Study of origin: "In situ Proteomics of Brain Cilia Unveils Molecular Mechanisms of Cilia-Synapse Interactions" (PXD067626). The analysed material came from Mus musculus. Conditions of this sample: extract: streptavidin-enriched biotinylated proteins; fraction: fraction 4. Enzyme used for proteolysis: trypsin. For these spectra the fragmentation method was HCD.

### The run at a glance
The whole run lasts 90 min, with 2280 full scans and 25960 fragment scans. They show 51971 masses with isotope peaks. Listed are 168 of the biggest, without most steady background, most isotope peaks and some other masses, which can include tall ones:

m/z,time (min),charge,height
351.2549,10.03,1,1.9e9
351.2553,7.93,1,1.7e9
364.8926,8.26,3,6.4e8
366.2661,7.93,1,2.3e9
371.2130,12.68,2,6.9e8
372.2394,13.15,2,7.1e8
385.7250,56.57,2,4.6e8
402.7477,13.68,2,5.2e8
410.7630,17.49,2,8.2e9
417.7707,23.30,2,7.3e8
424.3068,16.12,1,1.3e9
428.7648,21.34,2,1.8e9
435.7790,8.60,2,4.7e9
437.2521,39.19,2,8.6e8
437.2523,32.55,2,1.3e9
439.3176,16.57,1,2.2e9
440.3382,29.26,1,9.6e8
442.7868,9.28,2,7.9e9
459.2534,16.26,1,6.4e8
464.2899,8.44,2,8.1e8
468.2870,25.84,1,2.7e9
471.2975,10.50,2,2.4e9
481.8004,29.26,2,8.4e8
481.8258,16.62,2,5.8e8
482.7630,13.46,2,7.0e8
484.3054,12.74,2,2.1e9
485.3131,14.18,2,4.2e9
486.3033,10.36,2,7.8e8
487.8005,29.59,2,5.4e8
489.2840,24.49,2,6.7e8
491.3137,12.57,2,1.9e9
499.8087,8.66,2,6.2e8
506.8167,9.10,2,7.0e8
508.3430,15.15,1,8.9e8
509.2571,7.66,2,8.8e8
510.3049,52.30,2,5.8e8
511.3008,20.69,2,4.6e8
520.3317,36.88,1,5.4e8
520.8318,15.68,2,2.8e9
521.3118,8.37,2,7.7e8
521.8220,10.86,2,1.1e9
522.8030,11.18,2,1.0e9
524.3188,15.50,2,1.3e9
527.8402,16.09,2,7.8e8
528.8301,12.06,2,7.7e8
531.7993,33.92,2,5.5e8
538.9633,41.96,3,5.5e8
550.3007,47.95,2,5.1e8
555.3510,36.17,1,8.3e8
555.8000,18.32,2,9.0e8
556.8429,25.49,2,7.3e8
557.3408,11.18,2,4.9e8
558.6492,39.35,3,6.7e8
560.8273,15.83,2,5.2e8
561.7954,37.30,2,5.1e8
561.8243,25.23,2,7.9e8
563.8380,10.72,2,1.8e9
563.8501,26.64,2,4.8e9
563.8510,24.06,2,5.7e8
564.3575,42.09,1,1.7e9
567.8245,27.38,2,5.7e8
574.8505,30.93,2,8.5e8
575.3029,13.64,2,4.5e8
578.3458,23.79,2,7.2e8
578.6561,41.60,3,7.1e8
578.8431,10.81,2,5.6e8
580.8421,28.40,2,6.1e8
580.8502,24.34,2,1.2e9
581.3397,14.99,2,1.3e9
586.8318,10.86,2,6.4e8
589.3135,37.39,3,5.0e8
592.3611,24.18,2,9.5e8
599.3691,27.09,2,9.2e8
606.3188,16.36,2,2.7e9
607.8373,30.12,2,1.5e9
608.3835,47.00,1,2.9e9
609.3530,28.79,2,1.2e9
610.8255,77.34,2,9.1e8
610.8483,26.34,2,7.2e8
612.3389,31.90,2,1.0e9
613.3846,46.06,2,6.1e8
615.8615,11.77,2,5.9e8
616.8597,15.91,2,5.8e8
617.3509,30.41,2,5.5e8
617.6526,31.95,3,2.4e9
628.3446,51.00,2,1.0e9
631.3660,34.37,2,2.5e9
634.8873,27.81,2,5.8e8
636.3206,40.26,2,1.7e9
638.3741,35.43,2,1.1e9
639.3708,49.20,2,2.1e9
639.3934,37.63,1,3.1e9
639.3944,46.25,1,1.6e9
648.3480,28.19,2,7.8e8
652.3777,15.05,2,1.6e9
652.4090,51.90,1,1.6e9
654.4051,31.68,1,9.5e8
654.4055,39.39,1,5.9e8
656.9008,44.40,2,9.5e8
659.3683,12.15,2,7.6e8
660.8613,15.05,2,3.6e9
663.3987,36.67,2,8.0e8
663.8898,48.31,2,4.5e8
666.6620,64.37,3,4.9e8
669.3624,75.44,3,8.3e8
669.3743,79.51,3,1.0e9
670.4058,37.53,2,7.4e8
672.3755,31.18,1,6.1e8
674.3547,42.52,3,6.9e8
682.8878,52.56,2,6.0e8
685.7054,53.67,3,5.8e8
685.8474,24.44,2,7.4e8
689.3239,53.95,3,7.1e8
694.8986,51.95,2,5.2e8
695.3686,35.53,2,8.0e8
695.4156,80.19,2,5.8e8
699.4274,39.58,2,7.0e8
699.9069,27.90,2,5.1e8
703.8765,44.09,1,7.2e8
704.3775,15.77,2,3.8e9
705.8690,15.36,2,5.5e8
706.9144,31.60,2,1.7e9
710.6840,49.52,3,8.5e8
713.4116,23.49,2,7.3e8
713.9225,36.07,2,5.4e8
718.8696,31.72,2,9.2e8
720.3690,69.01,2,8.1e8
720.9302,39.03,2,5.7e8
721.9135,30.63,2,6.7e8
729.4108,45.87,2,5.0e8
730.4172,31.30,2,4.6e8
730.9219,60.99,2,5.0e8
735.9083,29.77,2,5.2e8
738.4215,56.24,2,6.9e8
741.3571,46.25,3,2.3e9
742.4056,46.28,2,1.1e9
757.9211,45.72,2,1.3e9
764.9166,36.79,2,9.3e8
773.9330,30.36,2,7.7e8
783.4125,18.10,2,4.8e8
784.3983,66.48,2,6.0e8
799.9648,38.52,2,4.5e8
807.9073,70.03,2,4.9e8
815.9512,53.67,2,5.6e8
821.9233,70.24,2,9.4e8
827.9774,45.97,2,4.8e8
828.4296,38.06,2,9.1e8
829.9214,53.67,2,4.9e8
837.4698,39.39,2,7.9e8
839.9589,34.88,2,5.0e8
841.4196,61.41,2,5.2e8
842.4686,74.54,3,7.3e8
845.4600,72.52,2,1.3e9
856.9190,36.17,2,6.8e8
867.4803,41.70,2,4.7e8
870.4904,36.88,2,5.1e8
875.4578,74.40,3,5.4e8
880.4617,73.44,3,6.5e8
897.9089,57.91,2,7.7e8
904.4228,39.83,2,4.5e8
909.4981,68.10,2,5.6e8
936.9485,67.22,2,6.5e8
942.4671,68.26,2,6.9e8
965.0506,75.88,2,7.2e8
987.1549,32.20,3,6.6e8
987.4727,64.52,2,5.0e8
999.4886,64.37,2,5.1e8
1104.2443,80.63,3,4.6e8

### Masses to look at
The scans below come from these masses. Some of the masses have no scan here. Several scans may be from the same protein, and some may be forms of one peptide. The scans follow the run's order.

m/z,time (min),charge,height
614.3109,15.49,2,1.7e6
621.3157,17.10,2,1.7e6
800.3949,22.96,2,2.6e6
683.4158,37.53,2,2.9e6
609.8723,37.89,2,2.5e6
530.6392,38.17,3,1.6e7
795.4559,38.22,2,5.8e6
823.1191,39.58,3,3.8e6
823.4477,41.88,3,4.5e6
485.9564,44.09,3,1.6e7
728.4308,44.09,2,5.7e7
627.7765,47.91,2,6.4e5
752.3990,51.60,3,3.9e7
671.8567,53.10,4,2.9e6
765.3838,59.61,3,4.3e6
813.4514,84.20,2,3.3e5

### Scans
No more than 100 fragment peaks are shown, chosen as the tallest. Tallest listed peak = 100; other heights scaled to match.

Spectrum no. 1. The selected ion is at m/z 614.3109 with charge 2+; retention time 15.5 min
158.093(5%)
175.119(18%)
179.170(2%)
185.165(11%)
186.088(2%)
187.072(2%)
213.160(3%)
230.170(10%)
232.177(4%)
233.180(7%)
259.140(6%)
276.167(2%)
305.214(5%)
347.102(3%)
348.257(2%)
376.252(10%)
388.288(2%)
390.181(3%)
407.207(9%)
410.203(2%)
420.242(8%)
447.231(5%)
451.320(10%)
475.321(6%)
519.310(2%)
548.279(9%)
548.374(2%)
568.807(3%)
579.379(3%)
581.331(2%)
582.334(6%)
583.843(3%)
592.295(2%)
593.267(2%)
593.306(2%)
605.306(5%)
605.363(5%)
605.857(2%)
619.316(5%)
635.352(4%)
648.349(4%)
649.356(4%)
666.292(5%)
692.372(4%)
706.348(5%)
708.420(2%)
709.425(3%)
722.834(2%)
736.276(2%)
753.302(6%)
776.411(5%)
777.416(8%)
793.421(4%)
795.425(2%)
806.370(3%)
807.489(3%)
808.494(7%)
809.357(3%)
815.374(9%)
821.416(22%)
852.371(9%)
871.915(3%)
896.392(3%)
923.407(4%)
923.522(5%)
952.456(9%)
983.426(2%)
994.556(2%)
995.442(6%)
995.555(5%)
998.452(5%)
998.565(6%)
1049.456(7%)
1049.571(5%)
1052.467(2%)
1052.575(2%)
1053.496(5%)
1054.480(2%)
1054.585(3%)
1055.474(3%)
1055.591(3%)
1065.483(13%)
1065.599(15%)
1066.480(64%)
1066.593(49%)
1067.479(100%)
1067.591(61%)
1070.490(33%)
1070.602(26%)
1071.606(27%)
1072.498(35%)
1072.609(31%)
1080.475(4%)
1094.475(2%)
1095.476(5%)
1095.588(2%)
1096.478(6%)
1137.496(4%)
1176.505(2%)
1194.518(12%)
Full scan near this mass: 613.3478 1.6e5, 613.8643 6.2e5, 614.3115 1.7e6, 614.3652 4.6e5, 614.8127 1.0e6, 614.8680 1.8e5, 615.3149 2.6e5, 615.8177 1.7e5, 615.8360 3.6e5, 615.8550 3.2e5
Match: (tmtpro)-AVC(cam)GEMTR
Estimated probability: 90%
Peak assignments: 821.416 b5, 175.119 y1, 376.252 b1, 407.207 y3, 852.371 y7, 952.456 b6, 475.321 b2, 259.140 y2-NH3, 753.302 y6, 305.214 intact tag, 1053.496 b7, 158.093 y1-NH3, 605.306 precursor-H2O++, 635.352 b3, 692.372 b4, 793.421 a5, 390.181 y3-NH3, 348.257 a1, 593.267 y5, 276.167 y2, 736.276 y6-NH3

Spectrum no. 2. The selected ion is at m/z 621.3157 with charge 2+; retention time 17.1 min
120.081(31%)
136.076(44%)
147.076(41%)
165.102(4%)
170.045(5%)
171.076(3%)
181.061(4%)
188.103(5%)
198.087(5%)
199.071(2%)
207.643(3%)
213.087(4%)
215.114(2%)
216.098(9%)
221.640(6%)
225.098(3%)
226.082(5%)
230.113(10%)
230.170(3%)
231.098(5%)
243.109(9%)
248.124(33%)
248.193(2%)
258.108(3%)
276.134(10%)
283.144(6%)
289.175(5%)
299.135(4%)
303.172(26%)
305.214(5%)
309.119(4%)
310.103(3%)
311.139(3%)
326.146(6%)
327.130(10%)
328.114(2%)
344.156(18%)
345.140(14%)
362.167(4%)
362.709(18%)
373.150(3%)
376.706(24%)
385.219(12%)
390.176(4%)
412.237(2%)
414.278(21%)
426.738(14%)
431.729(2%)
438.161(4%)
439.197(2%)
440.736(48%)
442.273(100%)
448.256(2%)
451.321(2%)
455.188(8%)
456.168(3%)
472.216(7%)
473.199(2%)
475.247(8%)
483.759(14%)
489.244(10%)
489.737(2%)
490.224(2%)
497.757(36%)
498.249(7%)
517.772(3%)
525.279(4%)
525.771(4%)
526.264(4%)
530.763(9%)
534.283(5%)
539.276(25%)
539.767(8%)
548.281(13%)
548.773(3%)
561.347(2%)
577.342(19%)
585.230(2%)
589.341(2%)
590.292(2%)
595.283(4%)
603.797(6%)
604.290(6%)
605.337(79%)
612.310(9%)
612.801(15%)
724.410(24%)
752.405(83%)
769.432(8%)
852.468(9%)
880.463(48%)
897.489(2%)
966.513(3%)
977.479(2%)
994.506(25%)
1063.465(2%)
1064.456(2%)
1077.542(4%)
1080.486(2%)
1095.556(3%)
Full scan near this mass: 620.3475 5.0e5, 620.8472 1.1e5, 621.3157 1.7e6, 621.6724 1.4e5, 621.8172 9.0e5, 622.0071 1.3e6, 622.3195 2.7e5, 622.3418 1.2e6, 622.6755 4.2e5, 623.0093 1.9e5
Match: (tmtpro)-HYFQNTQ
Estimated probability: 99%
Peak assignments: 442.273 b1, 752.405 b3, 605.337 b2, 440.736 b4++, 880.463 b4, 136.076 Imm-Y, 147.076 y1, 497.757 b5++, 248.124 y2, 120.081 Imm-F, 539.276 b6-H2O++, 994.506 b5, 724.410 a3, 414.278 a1, 577.342 a2, 344.156 y3-H2O, 612.801 precursor-NH3++, 345.140 y3-NH3, 548.281 b6++, 489.244 b5-NH3++, 230.113 y2-H2O, 276.134 int FQ, 852.468 a4, 243.109 int QN, 612.310 precursor-H2O++, 216.098 int NT, 539.767 b6-NH3++, 472.216 y4-H2O, 283.144 int YF-CO, 231.098 y2-NH3, 198.087 int NT-H2O, 305.214 intact tag, 188.103 int NT-CO, 362.167 y3, 1077.542 b6-H2O, 390.176 int FQN, 311.139 int YF, 1095.556 b6, 966.513 a5, 439.197 int YFQ, 431.729 b4-H2O++, 490.224 y4, 215.114 int QN-CO, 473.199 y4-NH3, 977.479 b5-NH3

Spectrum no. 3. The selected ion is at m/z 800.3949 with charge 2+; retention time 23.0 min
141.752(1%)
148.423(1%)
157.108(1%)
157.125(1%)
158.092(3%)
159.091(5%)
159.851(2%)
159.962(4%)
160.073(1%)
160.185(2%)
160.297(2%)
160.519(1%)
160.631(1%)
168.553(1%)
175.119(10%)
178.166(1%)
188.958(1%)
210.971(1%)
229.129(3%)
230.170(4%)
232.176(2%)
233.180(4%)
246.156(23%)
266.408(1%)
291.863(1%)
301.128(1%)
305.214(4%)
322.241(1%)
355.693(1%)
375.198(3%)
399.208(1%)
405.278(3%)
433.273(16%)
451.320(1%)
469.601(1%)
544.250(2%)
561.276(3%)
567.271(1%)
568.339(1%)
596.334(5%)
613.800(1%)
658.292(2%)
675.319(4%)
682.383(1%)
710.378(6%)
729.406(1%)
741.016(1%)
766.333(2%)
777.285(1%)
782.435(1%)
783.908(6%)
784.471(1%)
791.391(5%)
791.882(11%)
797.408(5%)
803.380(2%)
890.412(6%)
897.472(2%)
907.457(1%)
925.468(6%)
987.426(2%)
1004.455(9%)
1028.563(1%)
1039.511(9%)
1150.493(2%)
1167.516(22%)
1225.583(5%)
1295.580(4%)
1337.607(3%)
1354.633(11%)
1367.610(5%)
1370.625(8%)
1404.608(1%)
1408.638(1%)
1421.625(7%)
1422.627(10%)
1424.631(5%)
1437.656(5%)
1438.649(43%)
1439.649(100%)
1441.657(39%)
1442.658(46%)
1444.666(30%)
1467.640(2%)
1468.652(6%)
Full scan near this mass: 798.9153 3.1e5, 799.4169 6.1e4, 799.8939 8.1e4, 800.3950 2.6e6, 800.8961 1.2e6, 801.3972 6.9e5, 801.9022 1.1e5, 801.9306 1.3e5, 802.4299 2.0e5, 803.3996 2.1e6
Match: (tmtpro)-QYNSQNWEAR
Estimated probability: 99%
Peak assignments: 246.156 y2, 1167.516 y9, 433.273 b1, 791.882 precursor-NH3++, 1354.633 b8, 175.119 y1, 1039.511 b6, 1004.455 y8, 925.468 b5, 890.412 y7, 710.378 b3, 596.334 b2, 797.408 b4, 1225.583 b7, 159.091 Imm-W, 791.391 precursor-H2O++, 305.214 intact tag, 675.319 y5, 229.129 y2-NH3, 158.092 y1-NH3, 561.276 y4, 405.278 a1, 1337.607 b8-NH3, 375.198 y3, 658.292 y5-NH3, 1150.493 y9-NH3, 987.426 y8-NH3, 544.250 y4-NH3, 897.472 a5, 803.380 y6, 682.383 a3, 1408.638 b9-NH3, 907.457 b5-H2O, 568.339 a2, 157.108 y1-H2O

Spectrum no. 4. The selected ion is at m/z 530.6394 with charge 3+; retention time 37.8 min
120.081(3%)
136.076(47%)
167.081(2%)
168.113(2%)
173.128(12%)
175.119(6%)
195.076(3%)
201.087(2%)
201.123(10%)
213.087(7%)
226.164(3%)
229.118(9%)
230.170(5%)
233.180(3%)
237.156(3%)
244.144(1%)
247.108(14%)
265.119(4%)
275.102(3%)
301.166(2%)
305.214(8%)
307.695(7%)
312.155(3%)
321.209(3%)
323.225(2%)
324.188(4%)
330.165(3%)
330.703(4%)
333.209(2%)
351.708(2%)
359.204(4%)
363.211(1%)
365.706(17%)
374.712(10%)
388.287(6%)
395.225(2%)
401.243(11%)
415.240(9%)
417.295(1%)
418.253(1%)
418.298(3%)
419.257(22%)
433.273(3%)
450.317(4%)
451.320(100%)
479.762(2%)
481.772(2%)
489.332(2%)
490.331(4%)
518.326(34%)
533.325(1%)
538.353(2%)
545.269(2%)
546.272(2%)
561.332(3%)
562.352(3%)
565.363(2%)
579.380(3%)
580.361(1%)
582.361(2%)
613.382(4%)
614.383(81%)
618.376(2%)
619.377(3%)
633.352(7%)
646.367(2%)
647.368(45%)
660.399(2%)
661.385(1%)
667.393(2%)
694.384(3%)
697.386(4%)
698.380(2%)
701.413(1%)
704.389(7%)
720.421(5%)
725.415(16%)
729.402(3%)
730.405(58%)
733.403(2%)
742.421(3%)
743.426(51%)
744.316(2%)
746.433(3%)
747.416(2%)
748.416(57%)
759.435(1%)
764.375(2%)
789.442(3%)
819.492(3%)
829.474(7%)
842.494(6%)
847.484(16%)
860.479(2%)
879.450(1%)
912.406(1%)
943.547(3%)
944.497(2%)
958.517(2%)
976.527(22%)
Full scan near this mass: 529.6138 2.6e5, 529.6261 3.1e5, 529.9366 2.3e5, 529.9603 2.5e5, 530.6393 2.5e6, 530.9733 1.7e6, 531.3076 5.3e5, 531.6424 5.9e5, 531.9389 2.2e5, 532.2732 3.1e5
Match: (tmtpro)-NVETVEYK(tmtpro)
Estimated probability: 99%
Peak assignments: 451.320 y1, 614.383 y2, 730.405 b4-H2O, 748.416 b4, 743.426 y3, 136.076 Imm-Y, 647.368 b3, 518.326 b2, 419.257 b1, 976.527 b6, 847.484 b5, 725.415 y3-H2O, 173.128 int TV-CO, 201.123 int TV, 229.118 int VE, 305.214 intact tag, 307.695 y2++, 829.474 b5-H2O, 842.494 y4, 720.421 a4, 490.331 a2, 312.155 int VET-H2O, 943.547 y5, 330.165 int VET, 226.164 y1++, 819.492 a5, 619.377 a3, 958.517 b6-H2O, 363.211 y3-H2O++

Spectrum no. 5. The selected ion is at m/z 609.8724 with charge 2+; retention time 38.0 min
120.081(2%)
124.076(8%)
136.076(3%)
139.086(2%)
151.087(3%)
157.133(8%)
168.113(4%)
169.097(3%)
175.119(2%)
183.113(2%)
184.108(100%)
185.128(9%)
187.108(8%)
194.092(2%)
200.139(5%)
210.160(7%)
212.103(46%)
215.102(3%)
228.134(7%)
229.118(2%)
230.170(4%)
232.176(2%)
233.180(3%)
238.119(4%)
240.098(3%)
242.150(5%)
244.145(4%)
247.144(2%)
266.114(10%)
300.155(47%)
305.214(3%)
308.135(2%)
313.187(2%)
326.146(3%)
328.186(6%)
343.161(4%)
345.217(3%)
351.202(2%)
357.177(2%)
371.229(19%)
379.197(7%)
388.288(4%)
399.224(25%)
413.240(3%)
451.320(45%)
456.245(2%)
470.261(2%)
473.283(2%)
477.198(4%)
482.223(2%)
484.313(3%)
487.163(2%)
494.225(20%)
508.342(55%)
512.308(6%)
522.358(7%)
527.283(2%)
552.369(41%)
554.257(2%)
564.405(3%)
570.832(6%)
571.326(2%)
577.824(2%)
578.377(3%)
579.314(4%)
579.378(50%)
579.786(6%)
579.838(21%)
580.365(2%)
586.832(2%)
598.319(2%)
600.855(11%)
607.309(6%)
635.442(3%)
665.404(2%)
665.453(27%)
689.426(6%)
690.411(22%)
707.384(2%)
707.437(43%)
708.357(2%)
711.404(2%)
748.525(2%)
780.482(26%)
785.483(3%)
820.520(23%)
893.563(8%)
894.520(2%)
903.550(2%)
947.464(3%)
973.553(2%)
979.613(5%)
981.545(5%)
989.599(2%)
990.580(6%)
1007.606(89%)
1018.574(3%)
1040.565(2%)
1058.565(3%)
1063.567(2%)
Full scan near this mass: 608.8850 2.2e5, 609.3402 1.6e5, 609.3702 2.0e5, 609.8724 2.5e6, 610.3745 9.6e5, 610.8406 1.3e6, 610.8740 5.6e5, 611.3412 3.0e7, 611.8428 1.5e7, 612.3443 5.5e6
Match: ALDVIQAGK(tmtpro)
Estimated probability: 99%
Peak assignments: 508.342 y2, 579.378 y3, 300.155 b3, 451.320 y1, 707.437 y4, 399.224 b4, 820.520 y5, 690.411 y4-NH3, 371.229 a4, 185.128 b2, 157.133 a2, 689.426 y4-H2O, 328.186 int LDV, 512.308 b5, 305.214 intact tag, 484.313 a5, 313.187 int IQA, 711.404 b7, 456.245 int DVIQ

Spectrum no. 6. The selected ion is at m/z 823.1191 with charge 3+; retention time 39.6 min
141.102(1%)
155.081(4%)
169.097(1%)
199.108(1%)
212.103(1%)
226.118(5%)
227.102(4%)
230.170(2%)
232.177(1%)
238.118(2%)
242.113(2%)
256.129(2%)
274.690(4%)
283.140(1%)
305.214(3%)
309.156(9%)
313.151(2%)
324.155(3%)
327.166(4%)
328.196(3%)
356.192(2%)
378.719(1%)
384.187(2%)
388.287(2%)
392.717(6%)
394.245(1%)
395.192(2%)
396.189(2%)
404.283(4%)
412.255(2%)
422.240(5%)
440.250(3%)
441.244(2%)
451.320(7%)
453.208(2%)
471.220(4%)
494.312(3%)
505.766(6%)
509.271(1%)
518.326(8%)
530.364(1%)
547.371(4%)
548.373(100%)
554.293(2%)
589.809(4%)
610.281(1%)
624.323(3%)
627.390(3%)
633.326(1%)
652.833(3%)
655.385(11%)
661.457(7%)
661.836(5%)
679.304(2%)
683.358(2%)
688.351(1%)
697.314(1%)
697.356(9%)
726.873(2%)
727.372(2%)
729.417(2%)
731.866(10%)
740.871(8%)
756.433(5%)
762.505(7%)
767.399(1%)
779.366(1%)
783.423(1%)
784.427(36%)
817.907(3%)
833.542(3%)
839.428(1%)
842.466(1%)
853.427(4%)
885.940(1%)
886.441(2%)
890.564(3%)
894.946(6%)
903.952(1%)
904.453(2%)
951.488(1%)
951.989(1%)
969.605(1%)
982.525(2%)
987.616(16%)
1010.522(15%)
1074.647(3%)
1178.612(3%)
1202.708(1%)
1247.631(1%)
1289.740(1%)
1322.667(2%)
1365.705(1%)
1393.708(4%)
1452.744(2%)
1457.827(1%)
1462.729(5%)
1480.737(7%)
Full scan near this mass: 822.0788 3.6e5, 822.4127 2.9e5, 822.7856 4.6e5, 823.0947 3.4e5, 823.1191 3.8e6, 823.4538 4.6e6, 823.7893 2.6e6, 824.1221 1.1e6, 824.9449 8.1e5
Match: (tmtpro)-VNHEPEPASGASPGATIPK(tmtpro)
Estimated probability: 99%
Peak assignments: 548.373 y2, 784.427 b4, 987.616 y7, 1010.522 b6, 655.385 b3, 731.866 b12-H2O++, 697.356 b11++, 740.871 b12++, 518.326 b2, 451.320 y1, 762.505 y4, 661.457 y3, 1480.737 b12, 505.766 b6++, 894.946 b16-H2O++, 392.717 b4++, 661.836 b10++, 756.433 a4, 226.118 int PGA, 1462.729 b12-H2O, 404.283 b1, 589.809 b8++, 1393.708 b11, 155.081 int PG, 327.166 int PGAT, 274.690 y2++, 227.102 int EP, 853.427 b15++, 471.220 int PASGAS, 627.390 a3, 494.312 y7++, 890.564 y6, 1178.612 b8, 440.250 int PGATI, 833.542 y5, 324.155 int PEP, 652.833 b10-H2O++, 624.323 b9-H2O++, 328.196 b3++, 305.214 intact tag, 817.907 b14++, 1074.647 y8, 982.525 a6, 554.293 b7++, 256.129 int PAS, 904.453 b16++ 13C, 441.244 b5++, 313.151 int PASG, 242.113 int SPG, 729.417 y13++, 384.187 int PASGA, 238.118 int PAS-H2O, 1452.744 a12, 395.192 int PEPA, 1322.667 b10, 633.326 b9++, 951.989 b17-H2O++ 13C, 903.952 b16++, 169.097 int PA, 842.466 y15++, 969.605 y7-H2O, 141.102 int PA-CO, 688.351 b11-H2O++, 1457.827 y13, 1247.631 b9-H2O, 951.488 b17-H2O++, 199.108 int EP-CO, 1202.708 y10, 530.364 y2-H2O, 1289.740 y11, 1365.705 a11, 767.399 b4-NH3

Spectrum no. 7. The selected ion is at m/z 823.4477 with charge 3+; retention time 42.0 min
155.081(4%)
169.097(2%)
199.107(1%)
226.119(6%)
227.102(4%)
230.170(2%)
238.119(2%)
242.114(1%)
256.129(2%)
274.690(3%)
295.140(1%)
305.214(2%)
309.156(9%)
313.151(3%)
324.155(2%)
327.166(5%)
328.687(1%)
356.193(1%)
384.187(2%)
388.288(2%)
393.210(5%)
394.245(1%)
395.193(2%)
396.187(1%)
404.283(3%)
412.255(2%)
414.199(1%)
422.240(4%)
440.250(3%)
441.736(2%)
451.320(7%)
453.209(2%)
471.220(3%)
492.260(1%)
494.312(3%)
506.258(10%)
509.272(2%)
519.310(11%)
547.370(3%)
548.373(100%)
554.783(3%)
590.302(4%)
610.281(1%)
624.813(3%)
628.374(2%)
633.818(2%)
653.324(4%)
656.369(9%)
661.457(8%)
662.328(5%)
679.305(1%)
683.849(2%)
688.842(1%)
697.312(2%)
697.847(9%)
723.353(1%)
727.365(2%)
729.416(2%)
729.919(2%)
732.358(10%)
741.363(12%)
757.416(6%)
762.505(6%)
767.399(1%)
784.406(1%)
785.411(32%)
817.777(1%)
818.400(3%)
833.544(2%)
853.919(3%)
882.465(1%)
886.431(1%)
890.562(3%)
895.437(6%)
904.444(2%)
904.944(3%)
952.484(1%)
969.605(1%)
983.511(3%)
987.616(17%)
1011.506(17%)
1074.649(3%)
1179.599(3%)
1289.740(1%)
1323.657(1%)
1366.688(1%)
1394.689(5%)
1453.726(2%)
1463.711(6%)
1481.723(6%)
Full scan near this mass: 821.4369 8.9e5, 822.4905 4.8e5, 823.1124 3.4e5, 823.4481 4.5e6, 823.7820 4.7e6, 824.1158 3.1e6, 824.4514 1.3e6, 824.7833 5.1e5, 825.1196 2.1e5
Relative to scan 6, the neutral mass is about 0.99 Da heavier. Recurring here: scan 6's y4, y5, y6, y7, y7++, y8, y11 and y13++. Moved by the same mass, divided by the ion's charge: that scan's b2 to 519.310, b3 to 656.369, b3++ to 328.687, b4 to 785.411, b4++ to 393.210.
Match: (tmtpro)-VN(deam)HEPEPASGASPGATIPK(tmtpro)
Estimated probability: 99%
Peak assignments: 548.373 y2, 785.411 b4, 1011.506 b6, 987.616 y7, 741.363 b12++, 519.310 b2, 506.258 b6++, 732.358 b12-H2O++, 656.369 b3, 697.847 b11++, 661.457 y3, 451.320 y1, 762.505 y4, 895.437 b16-H2O++, 1481.723 b12, 1463.711 b12-H2O, 226.119 int PGA, 757.416 a4, 662.328 b10++, 327.166 int PGAT, 1394.689 b11, 393.210 b4++, 227.102 int EP, 653.324 b10-H2O++, 590.302 b8++, 155.081 int PG, 1074.649 y8, 983.511 a6, 1179.599 b8, 274.690 y2++, 818.400 b14++, 471.220 int PASGAS, 494.312 y7++, 624.813 b9-H2O++, 404.283 b1, 890.562 y6, 904.944 b16++ 13C, 554.783 b7++, 440.250 int PGATI, 313.151 int PASG, 853.919 b15++, 324.155 int PEP, 441.736 b5++, 633.818 b9++, 628.374 a3, 305.214 intact tag, 256.129 int PAS, 904.444 b16++, 384.187 int PASGA, 729.919 y13++ 13C, 729.416 y13++, 1453.726 a12, 395.193 int PEPA, 833.544 y5, 169.097 int PA, 238.119 int PAS-H2O, 328.687 b3++, 688.842 b11-H2O++, 1323.657 b10, 767.399 b4-H2O, 1366.688 a11, 882.465 b5, 199.107 int EP-CO, 242.114 int SPG, 969.605 y7-H2O, 817.777 precursor-NH3+++, 1289.740 y11

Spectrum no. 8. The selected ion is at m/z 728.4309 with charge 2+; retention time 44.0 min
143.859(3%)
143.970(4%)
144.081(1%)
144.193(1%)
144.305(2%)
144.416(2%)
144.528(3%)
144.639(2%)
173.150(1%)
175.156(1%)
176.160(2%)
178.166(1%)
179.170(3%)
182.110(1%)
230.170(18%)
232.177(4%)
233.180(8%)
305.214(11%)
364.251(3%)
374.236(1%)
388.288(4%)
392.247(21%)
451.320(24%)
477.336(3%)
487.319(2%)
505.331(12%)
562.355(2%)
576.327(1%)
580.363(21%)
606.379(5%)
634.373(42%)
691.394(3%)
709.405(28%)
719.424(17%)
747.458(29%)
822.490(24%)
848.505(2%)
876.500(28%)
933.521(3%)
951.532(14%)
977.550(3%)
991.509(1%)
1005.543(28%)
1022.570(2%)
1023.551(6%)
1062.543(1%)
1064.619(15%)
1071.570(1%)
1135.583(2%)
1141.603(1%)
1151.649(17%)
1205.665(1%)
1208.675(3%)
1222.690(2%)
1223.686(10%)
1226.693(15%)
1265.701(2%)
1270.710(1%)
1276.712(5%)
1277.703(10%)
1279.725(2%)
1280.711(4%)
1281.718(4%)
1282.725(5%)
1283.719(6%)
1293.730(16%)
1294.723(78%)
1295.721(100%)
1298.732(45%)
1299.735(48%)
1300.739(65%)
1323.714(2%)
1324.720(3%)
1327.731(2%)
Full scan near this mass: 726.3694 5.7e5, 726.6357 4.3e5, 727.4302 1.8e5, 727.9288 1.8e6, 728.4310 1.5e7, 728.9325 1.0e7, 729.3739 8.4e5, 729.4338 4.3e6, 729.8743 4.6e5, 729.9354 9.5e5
Match: (tmtpro)-SLEIEEK(tmtpro)
Estimated probability: 99%
Peak assignments: 634.373 b3, 747.458 b4, 876.500 b5, 709.405 y3, 1005.543 b6, 822.490 y4, 451.320 y1, 392.247 b1, 580.363 y2, 719.424 precursor-H2O++, 1064.619 y6, 951.532 y5, 505.331 b2, 305.214 intact tag, 606.379 a3, 691.394 y3-H2O, 477.336 a2, 977.550 a6, 364.251 a1, 933.521 y5-H2O, 848.505 a5, 487.319 b2-H2O, 562.355 y2-H2O

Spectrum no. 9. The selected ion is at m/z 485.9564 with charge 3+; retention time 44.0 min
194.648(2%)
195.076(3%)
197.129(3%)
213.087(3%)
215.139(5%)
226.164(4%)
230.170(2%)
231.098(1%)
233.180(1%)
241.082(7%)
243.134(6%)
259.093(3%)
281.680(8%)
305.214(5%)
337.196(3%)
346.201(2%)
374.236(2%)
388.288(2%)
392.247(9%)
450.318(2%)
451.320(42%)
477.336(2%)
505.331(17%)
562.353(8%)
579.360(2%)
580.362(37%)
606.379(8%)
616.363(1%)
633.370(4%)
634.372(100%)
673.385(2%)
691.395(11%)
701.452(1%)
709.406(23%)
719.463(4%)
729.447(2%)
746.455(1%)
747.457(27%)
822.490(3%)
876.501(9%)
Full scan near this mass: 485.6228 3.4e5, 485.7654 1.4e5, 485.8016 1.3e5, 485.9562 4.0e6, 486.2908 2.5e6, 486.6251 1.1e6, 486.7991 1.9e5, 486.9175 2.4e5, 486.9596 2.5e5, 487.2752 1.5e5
The same neutral mass as scan 8, at another charge and at about the same time. The peaks in common include scan 8's b2, b3, b4, b5, y1, y2, y3 and y4.
Match: (tmtpro)-SLEIEEK(tmtpro)
Estimated probability: 99%
Peak assignments: 634.372 b3, 451.320 y1, 580.362 y2, 747.457 b4, 709.406 y3, 505.331 b2, 691.395 y3-H2O, 392.247 b1, 876.501 b5, 562.353 y2-H2O, 281.680 y2-H2O++, 606.379 a3, 241.082 int EE-H2O, 243.134 int LE, 215.139 int LE-CO, 305.214 intact tag, 226.164 y1++, 719.463 a4, 259.093 int EE, 822.490 y4, 477.336 a2, 346.201 y3-H2O++, 729.447 b4-H2O, 231.098 int EE-CO, 616.363 b3-H2O

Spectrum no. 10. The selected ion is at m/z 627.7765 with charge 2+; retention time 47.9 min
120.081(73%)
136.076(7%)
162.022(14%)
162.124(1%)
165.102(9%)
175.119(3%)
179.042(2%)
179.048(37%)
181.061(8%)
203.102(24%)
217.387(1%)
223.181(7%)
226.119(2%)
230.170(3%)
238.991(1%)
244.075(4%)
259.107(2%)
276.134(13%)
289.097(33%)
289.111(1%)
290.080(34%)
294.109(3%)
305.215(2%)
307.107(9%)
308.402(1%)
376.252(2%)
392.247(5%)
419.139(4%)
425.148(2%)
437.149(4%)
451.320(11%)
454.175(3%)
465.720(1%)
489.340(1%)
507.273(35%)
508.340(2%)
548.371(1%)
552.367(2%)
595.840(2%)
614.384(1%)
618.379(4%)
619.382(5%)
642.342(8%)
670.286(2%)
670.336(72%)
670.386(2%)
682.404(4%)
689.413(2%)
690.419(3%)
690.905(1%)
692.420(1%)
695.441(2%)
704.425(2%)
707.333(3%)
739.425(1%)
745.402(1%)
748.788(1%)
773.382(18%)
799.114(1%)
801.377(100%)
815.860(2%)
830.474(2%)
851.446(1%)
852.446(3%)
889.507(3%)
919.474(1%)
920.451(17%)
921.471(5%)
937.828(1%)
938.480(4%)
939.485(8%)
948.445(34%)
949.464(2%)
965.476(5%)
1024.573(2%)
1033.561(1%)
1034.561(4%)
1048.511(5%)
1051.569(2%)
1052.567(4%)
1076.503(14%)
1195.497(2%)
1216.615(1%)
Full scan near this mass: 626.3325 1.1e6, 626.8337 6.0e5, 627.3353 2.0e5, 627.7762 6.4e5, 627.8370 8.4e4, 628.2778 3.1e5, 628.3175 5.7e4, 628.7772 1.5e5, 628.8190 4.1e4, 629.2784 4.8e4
Match: (tmtpro)-SDYMFQC(cam)
Estimated probability: 99%
Peak assignments: 801.377 b4, 120.081 Imm-F, 670.336 b3, 179.048 y1, 507.273 b2, 290.080 y2-NH3, 948.445 b5, 289.097 y2-H2O, 773.382 a4, 920.451 a5, 1076.503 b6, 276.134 int FQ, 307.107 y2, 642.342 a3, 136.076 Imm-Y, 1048.511 a6, 392.247 b1, 437.149 y3-NH3, 454.175 y3, 305.215 intact tag

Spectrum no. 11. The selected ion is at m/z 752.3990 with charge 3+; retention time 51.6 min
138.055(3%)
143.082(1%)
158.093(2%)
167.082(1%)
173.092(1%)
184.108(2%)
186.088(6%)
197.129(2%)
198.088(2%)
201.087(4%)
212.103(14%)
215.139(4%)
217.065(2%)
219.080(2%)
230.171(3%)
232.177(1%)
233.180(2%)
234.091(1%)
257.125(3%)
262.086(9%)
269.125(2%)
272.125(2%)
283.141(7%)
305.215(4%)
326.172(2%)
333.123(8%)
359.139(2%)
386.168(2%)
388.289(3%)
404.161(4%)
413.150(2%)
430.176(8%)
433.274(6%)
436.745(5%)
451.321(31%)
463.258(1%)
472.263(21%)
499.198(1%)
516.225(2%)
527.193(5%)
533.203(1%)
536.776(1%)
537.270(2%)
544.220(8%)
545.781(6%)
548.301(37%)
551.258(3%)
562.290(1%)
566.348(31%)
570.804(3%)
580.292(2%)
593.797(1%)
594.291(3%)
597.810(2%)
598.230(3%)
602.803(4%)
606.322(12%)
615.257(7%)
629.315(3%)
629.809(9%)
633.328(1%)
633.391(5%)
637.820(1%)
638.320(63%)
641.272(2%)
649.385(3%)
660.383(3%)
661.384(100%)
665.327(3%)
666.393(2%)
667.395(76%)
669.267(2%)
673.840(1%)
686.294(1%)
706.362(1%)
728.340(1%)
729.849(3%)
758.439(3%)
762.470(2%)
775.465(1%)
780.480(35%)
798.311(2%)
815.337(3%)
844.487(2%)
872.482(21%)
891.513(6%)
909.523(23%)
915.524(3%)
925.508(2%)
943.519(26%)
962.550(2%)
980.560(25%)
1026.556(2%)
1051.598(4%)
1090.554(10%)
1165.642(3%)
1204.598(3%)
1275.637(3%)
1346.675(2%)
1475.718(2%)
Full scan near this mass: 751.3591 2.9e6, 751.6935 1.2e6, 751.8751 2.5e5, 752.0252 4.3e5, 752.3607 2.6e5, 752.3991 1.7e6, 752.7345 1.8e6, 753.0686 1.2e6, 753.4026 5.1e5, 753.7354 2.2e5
Match: (tmtpro)-QDLPNAM(ox)NAAEITDK(tmtpro)
Estimated probability: 99%
Peak assignments: 661.384 b3, 667.395 y3, 548.301 b2, 780.480 y4, 566.348 y2, 451.321 y1, 943.519 b6, 980.560 y6, 909.523 y5, 872.482 b5, 212.103 int PN, 1090.554 b7, 262.086 int M(ox)N, 544.220 int PNAM(ox)N, 430.176 int PNAM(ox), 333.123 int NAM(ox), 615.257 int PNAM(ox)NA, 283.141 int PNA, 186.088 int NA, 891.513 y5-H2O, 433.274 b1, 633.391 a3, 305.215 intact tag, 404.161 int AM(ox)NA, 215.139 int IT, 1051.598 y7, 201.087 int AE, 1165.642 y8, 649.385 y3-H2O, 1275.637 b9, 915.524 a6, 1204.598 b8, 758.439 b4, 257.125 int NAA, 386.168 int NAAE, 925.508 b6-H2O, 1026.556 b7-CH4SO, 158.093 int NA-CO, 184.108 int PN-CO, 962.550 y6-H2O, 762.470 y4-H2O, 219.080 int AM(ox), 844.487 a5, 272.125 int AAE, 1475.718 b11, 1346.675 b10, 197.129 int IT-H2O, 326.172 int DLP, 143.082 int AA, 234.091 int M(ox)N-CO, 173.092 int AE-CO

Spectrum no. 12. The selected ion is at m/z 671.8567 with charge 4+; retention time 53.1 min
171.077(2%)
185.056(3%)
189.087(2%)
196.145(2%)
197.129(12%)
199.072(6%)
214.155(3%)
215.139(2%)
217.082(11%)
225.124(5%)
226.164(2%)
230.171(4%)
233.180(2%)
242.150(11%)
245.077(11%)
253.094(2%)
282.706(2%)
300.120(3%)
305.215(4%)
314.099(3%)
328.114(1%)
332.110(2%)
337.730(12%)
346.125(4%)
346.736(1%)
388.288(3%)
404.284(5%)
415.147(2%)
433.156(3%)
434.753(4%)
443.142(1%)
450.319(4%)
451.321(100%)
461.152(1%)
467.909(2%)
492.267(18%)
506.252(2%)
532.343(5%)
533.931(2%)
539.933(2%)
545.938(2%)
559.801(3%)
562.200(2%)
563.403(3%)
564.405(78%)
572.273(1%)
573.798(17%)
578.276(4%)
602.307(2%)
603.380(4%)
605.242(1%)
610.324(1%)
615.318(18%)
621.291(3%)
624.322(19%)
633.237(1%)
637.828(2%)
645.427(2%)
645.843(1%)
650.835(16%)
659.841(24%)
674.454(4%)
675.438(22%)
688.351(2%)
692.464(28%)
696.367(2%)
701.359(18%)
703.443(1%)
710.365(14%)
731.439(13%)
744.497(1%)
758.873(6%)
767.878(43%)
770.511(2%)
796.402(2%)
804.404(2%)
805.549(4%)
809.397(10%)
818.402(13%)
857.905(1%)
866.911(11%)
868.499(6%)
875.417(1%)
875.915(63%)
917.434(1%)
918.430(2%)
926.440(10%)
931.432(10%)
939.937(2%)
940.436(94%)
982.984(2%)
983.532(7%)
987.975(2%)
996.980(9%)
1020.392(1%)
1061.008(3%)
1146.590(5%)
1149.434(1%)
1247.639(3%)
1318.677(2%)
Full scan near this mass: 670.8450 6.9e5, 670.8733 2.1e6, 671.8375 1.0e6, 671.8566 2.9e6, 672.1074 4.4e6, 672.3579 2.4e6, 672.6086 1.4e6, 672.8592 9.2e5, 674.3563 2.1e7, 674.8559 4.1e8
Match: (tmtpro)-VQAQHDYTATDTDELQLK(tmtpro)
Estimated probability: 99%
Peak assignments: 451.321 y1, 940.436 b14++, 564.405 y2, 875.915 b13++, 767.878 b11++, 692.464 y3, 659.841 b9++, 675.438 y3-NH3, 624.322 b8++, 615.318 b8-H2O++, 492.267 b6++, 701.359 b10-H2O++, 573.798 b7++, 650.835 b9-H2O++, 710.365 b10++, 731.439 b4, 818.402 b12++, 245.077 int DE, 242.150 int LQ, 866.911 b13-H2O++, 217.082 int TD, 931.432 b14-H2O++, 809.397 b12-H2O++, 996.980 b15++, 983.532 b6, 758.873 b11-H2O++, 868.499 b5, 199.072 int TD-H2O, 1146.590 b7, 404.284 b1, 532.343 b2, 603.380 b3, 674.454 y3-H2O, 805.549 y4, 305.215 intact tag, 346.125 int TDE, 434.753 b5++, 1061.008 b16++, 1247.639 b8, 314.099 int DTD-H2O, 214.155 int LQ-CO, 433.156 int TDTD, 1318.677 b9, 226.164 y1++, 189.087 int TD-CO, 253.094 int HD, 332.110 int DTD, 282.706 y2++, 987.975 b15-H2O++, 346.736 y3++, 703.443 a4, 461.152 int DTDE, 328.114 int TDE-H2O

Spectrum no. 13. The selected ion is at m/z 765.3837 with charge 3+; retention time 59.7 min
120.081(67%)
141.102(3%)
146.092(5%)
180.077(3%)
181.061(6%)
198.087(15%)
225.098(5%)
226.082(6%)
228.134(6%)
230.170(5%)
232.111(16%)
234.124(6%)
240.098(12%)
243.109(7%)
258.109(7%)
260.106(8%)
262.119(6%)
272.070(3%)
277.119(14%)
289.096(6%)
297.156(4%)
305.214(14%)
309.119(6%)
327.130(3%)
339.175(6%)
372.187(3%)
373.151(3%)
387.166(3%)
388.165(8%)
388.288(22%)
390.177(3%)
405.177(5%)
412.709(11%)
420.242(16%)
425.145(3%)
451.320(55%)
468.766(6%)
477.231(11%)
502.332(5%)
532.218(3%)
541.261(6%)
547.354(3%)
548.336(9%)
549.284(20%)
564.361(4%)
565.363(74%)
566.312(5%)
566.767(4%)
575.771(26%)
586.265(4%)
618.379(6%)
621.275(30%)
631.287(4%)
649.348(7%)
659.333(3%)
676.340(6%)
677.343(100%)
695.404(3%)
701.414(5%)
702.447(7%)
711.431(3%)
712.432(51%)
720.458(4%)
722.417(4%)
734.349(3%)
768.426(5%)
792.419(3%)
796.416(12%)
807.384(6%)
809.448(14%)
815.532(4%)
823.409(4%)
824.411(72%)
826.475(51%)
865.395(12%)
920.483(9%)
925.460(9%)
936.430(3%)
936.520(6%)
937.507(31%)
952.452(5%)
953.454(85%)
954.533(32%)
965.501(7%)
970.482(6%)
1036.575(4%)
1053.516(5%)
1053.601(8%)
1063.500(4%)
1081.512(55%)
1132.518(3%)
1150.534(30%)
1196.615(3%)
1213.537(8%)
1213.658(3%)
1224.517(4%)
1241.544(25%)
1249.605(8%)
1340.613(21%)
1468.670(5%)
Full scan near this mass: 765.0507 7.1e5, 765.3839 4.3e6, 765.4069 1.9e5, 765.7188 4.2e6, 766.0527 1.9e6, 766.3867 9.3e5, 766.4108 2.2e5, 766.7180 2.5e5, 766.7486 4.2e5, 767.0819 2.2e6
Match: (tmtpro)-DEQFEQC(cam)VQNFNK(tmtpro)
Estimated probability: 99%
Peak assignments: 677.343 b3, 953.454 b5, 565.363 y2, 824.411 b4, 120.081 Imm-F, 451.320 y1, 1081.512 b6, 712.432 y3, 826.475 y4, 954.533 y5, 937.507 y5-NH3, 1241.544 b7, 1340.613 b8, 549.284 b2, 420.242 b1, 232.111 int C(cam)V-CO, 305.214 intact tag, 277.119 int FE, 809.448 y4-NH3, 240.098 int EQ-H2O, 796.416 a4, 925.460 a5, 548.336 y2-NH3, 260.106 int C(cam)V, 1053.601 y6, 388.165 int QC(cam)V, 243.109 int QN, 649.348 a3, 258.109 int EQ, 228.134 int VQ, 289.096 int QC(cam), 262.119 int NF, 807.384 b4-NH3, 234.124 int NF-CO, 405.177 int EQF, 1053.516 a6, 1468.670 b9, 1036.575 y6-NH3, 1063.500 b6-H2O, 1224.517 b7-NH3, 1196.615 y7-NH3, 390.177 int QNF, 387.166 int EQF-H2O, 695.404 y3-NH3, 547.354 y2-H2O, 936.430 b5-NH3, 659.333 b3-H2O

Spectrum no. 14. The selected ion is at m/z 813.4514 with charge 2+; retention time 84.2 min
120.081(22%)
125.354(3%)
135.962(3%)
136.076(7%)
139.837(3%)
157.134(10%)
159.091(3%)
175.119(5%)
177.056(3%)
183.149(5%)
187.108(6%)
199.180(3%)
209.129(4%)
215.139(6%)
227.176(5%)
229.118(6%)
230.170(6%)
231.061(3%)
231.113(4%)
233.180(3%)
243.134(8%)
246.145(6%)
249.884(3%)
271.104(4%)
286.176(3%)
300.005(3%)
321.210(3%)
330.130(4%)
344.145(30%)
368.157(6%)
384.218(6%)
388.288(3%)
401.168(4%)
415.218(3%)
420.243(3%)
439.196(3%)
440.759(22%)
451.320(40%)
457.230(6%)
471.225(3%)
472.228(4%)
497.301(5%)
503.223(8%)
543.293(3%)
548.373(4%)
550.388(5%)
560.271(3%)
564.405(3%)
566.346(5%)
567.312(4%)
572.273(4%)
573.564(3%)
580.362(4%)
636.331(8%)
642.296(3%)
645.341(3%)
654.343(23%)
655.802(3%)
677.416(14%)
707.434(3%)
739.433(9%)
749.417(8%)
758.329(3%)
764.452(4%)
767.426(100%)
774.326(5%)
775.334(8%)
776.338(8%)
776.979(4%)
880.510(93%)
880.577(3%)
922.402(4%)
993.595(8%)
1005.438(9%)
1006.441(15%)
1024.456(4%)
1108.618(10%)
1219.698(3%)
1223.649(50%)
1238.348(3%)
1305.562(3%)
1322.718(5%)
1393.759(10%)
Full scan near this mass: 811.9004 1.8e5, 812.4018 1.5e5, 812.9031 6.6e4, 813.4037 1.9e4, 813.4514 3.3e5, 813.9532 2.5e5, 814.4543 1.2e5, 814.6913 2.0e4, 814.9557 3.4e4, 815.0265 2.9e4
Match: (tmtpro)-DFSLILDDVAIT
Estimated probability: 99%
Peak assignments: 767.426 b4, 880.510 b5, 1223.649 b8, 344.145 int LDD, 654.343 b3, 120.081 Imm-F, 1393.759 b10, 1108.618 b7, 739.433 a4, 749.417 b4-H2O, 993.595 b6, 636.331 b3-H2O, 457.230 int ILDD, 215.139 y2-H2O, 229.118 int LD, 1322.718 b9, 227.176 int LI, 567.312 b2, 330.130 int DDV, 401.168 int DDVA, 286.176 y3-H2O, 420.243 b1, 231.061 int DD, 199.180 int LI-CO

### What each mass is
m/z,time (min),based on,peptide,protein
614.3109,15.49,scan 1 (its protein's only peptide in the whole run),(tmtpro)-AVC(cam)GEMTR,Birc6 (rests on one peptide)
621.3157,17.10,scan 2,(tmtpro)-HYFQNTQ,Arf1 (or a close relative)
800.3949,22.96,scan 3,(tmtpro)-QYNSQNWEAR,Gss
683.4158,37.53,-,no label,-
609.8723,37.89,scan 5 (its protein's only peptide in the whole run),ALDVIQAGK(tmtpro),Dnajc8 (rests on one peptide)
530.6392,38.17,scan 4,(tmtpro)-NVETVEYK(tmtpro),Arf1 (or a close relative)
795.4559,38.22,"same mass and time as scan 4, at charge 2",(tmtpro)-NVETVEYK(tmtpro),Arf1 (or a close relative)
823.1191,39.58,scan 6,(tmtpro)-VNHEPEPASGASPGATIPK(tmtpro),Bin1
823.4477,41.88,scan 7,(tmtpro)-VN(deam)HEPEPASGASPGATIPK(tmtpro),Bin1
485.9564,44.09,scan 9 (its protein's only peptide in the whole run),(tmtpro)-SLEIEEK(tmtpro),Ppp2r2a (or a close relative) (rests on one peptide)
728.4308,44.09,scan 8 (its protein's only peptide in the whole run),(tmtpro)-SLEIEEK(tmtpro),Ppp2r2a (or a close relative) (rests on one peptide)
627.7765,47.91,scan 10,(tmtpro)-SDYMFQC(cam),Gss
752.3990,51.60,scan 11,(tmtpro)-QDLPNAM(ox)NAAEITDK(tmtpro),Arf1 (or a close relative)
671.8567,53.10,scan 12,(tmtpro)-VQAQHDYTATDTDELQLK(tmtpro),Bin1
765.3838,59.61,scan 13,(tmtpro)-DEQFEQC(cam)VQNFNK(tmtpro),Bin1
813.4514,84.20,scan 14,(tmtpro)-DFSLILDDVAIT,Phb2

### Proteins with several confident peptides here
- Scans 2, 4 and 11: 3 peptides of ADP-ribosylation factor 1 (Arf1, P84078). These scans cover residues 52-59, 80-86 and 128-142 of its 181 residues. Each could also come from a close relative.
- Scans 3 and 10: 2 peptides of Glutathione synthetase (Gss, P51855). These scans cover residues 126-132 and 274-283 of its 474 residues.
- Scans 6, 7, 12 and 13: 3 peptides of Myc box-dependent-interacting protein 1 (Bin1, O08539). These scans cover residues 41-53, 313-331 and 520-537 of its 588 residues.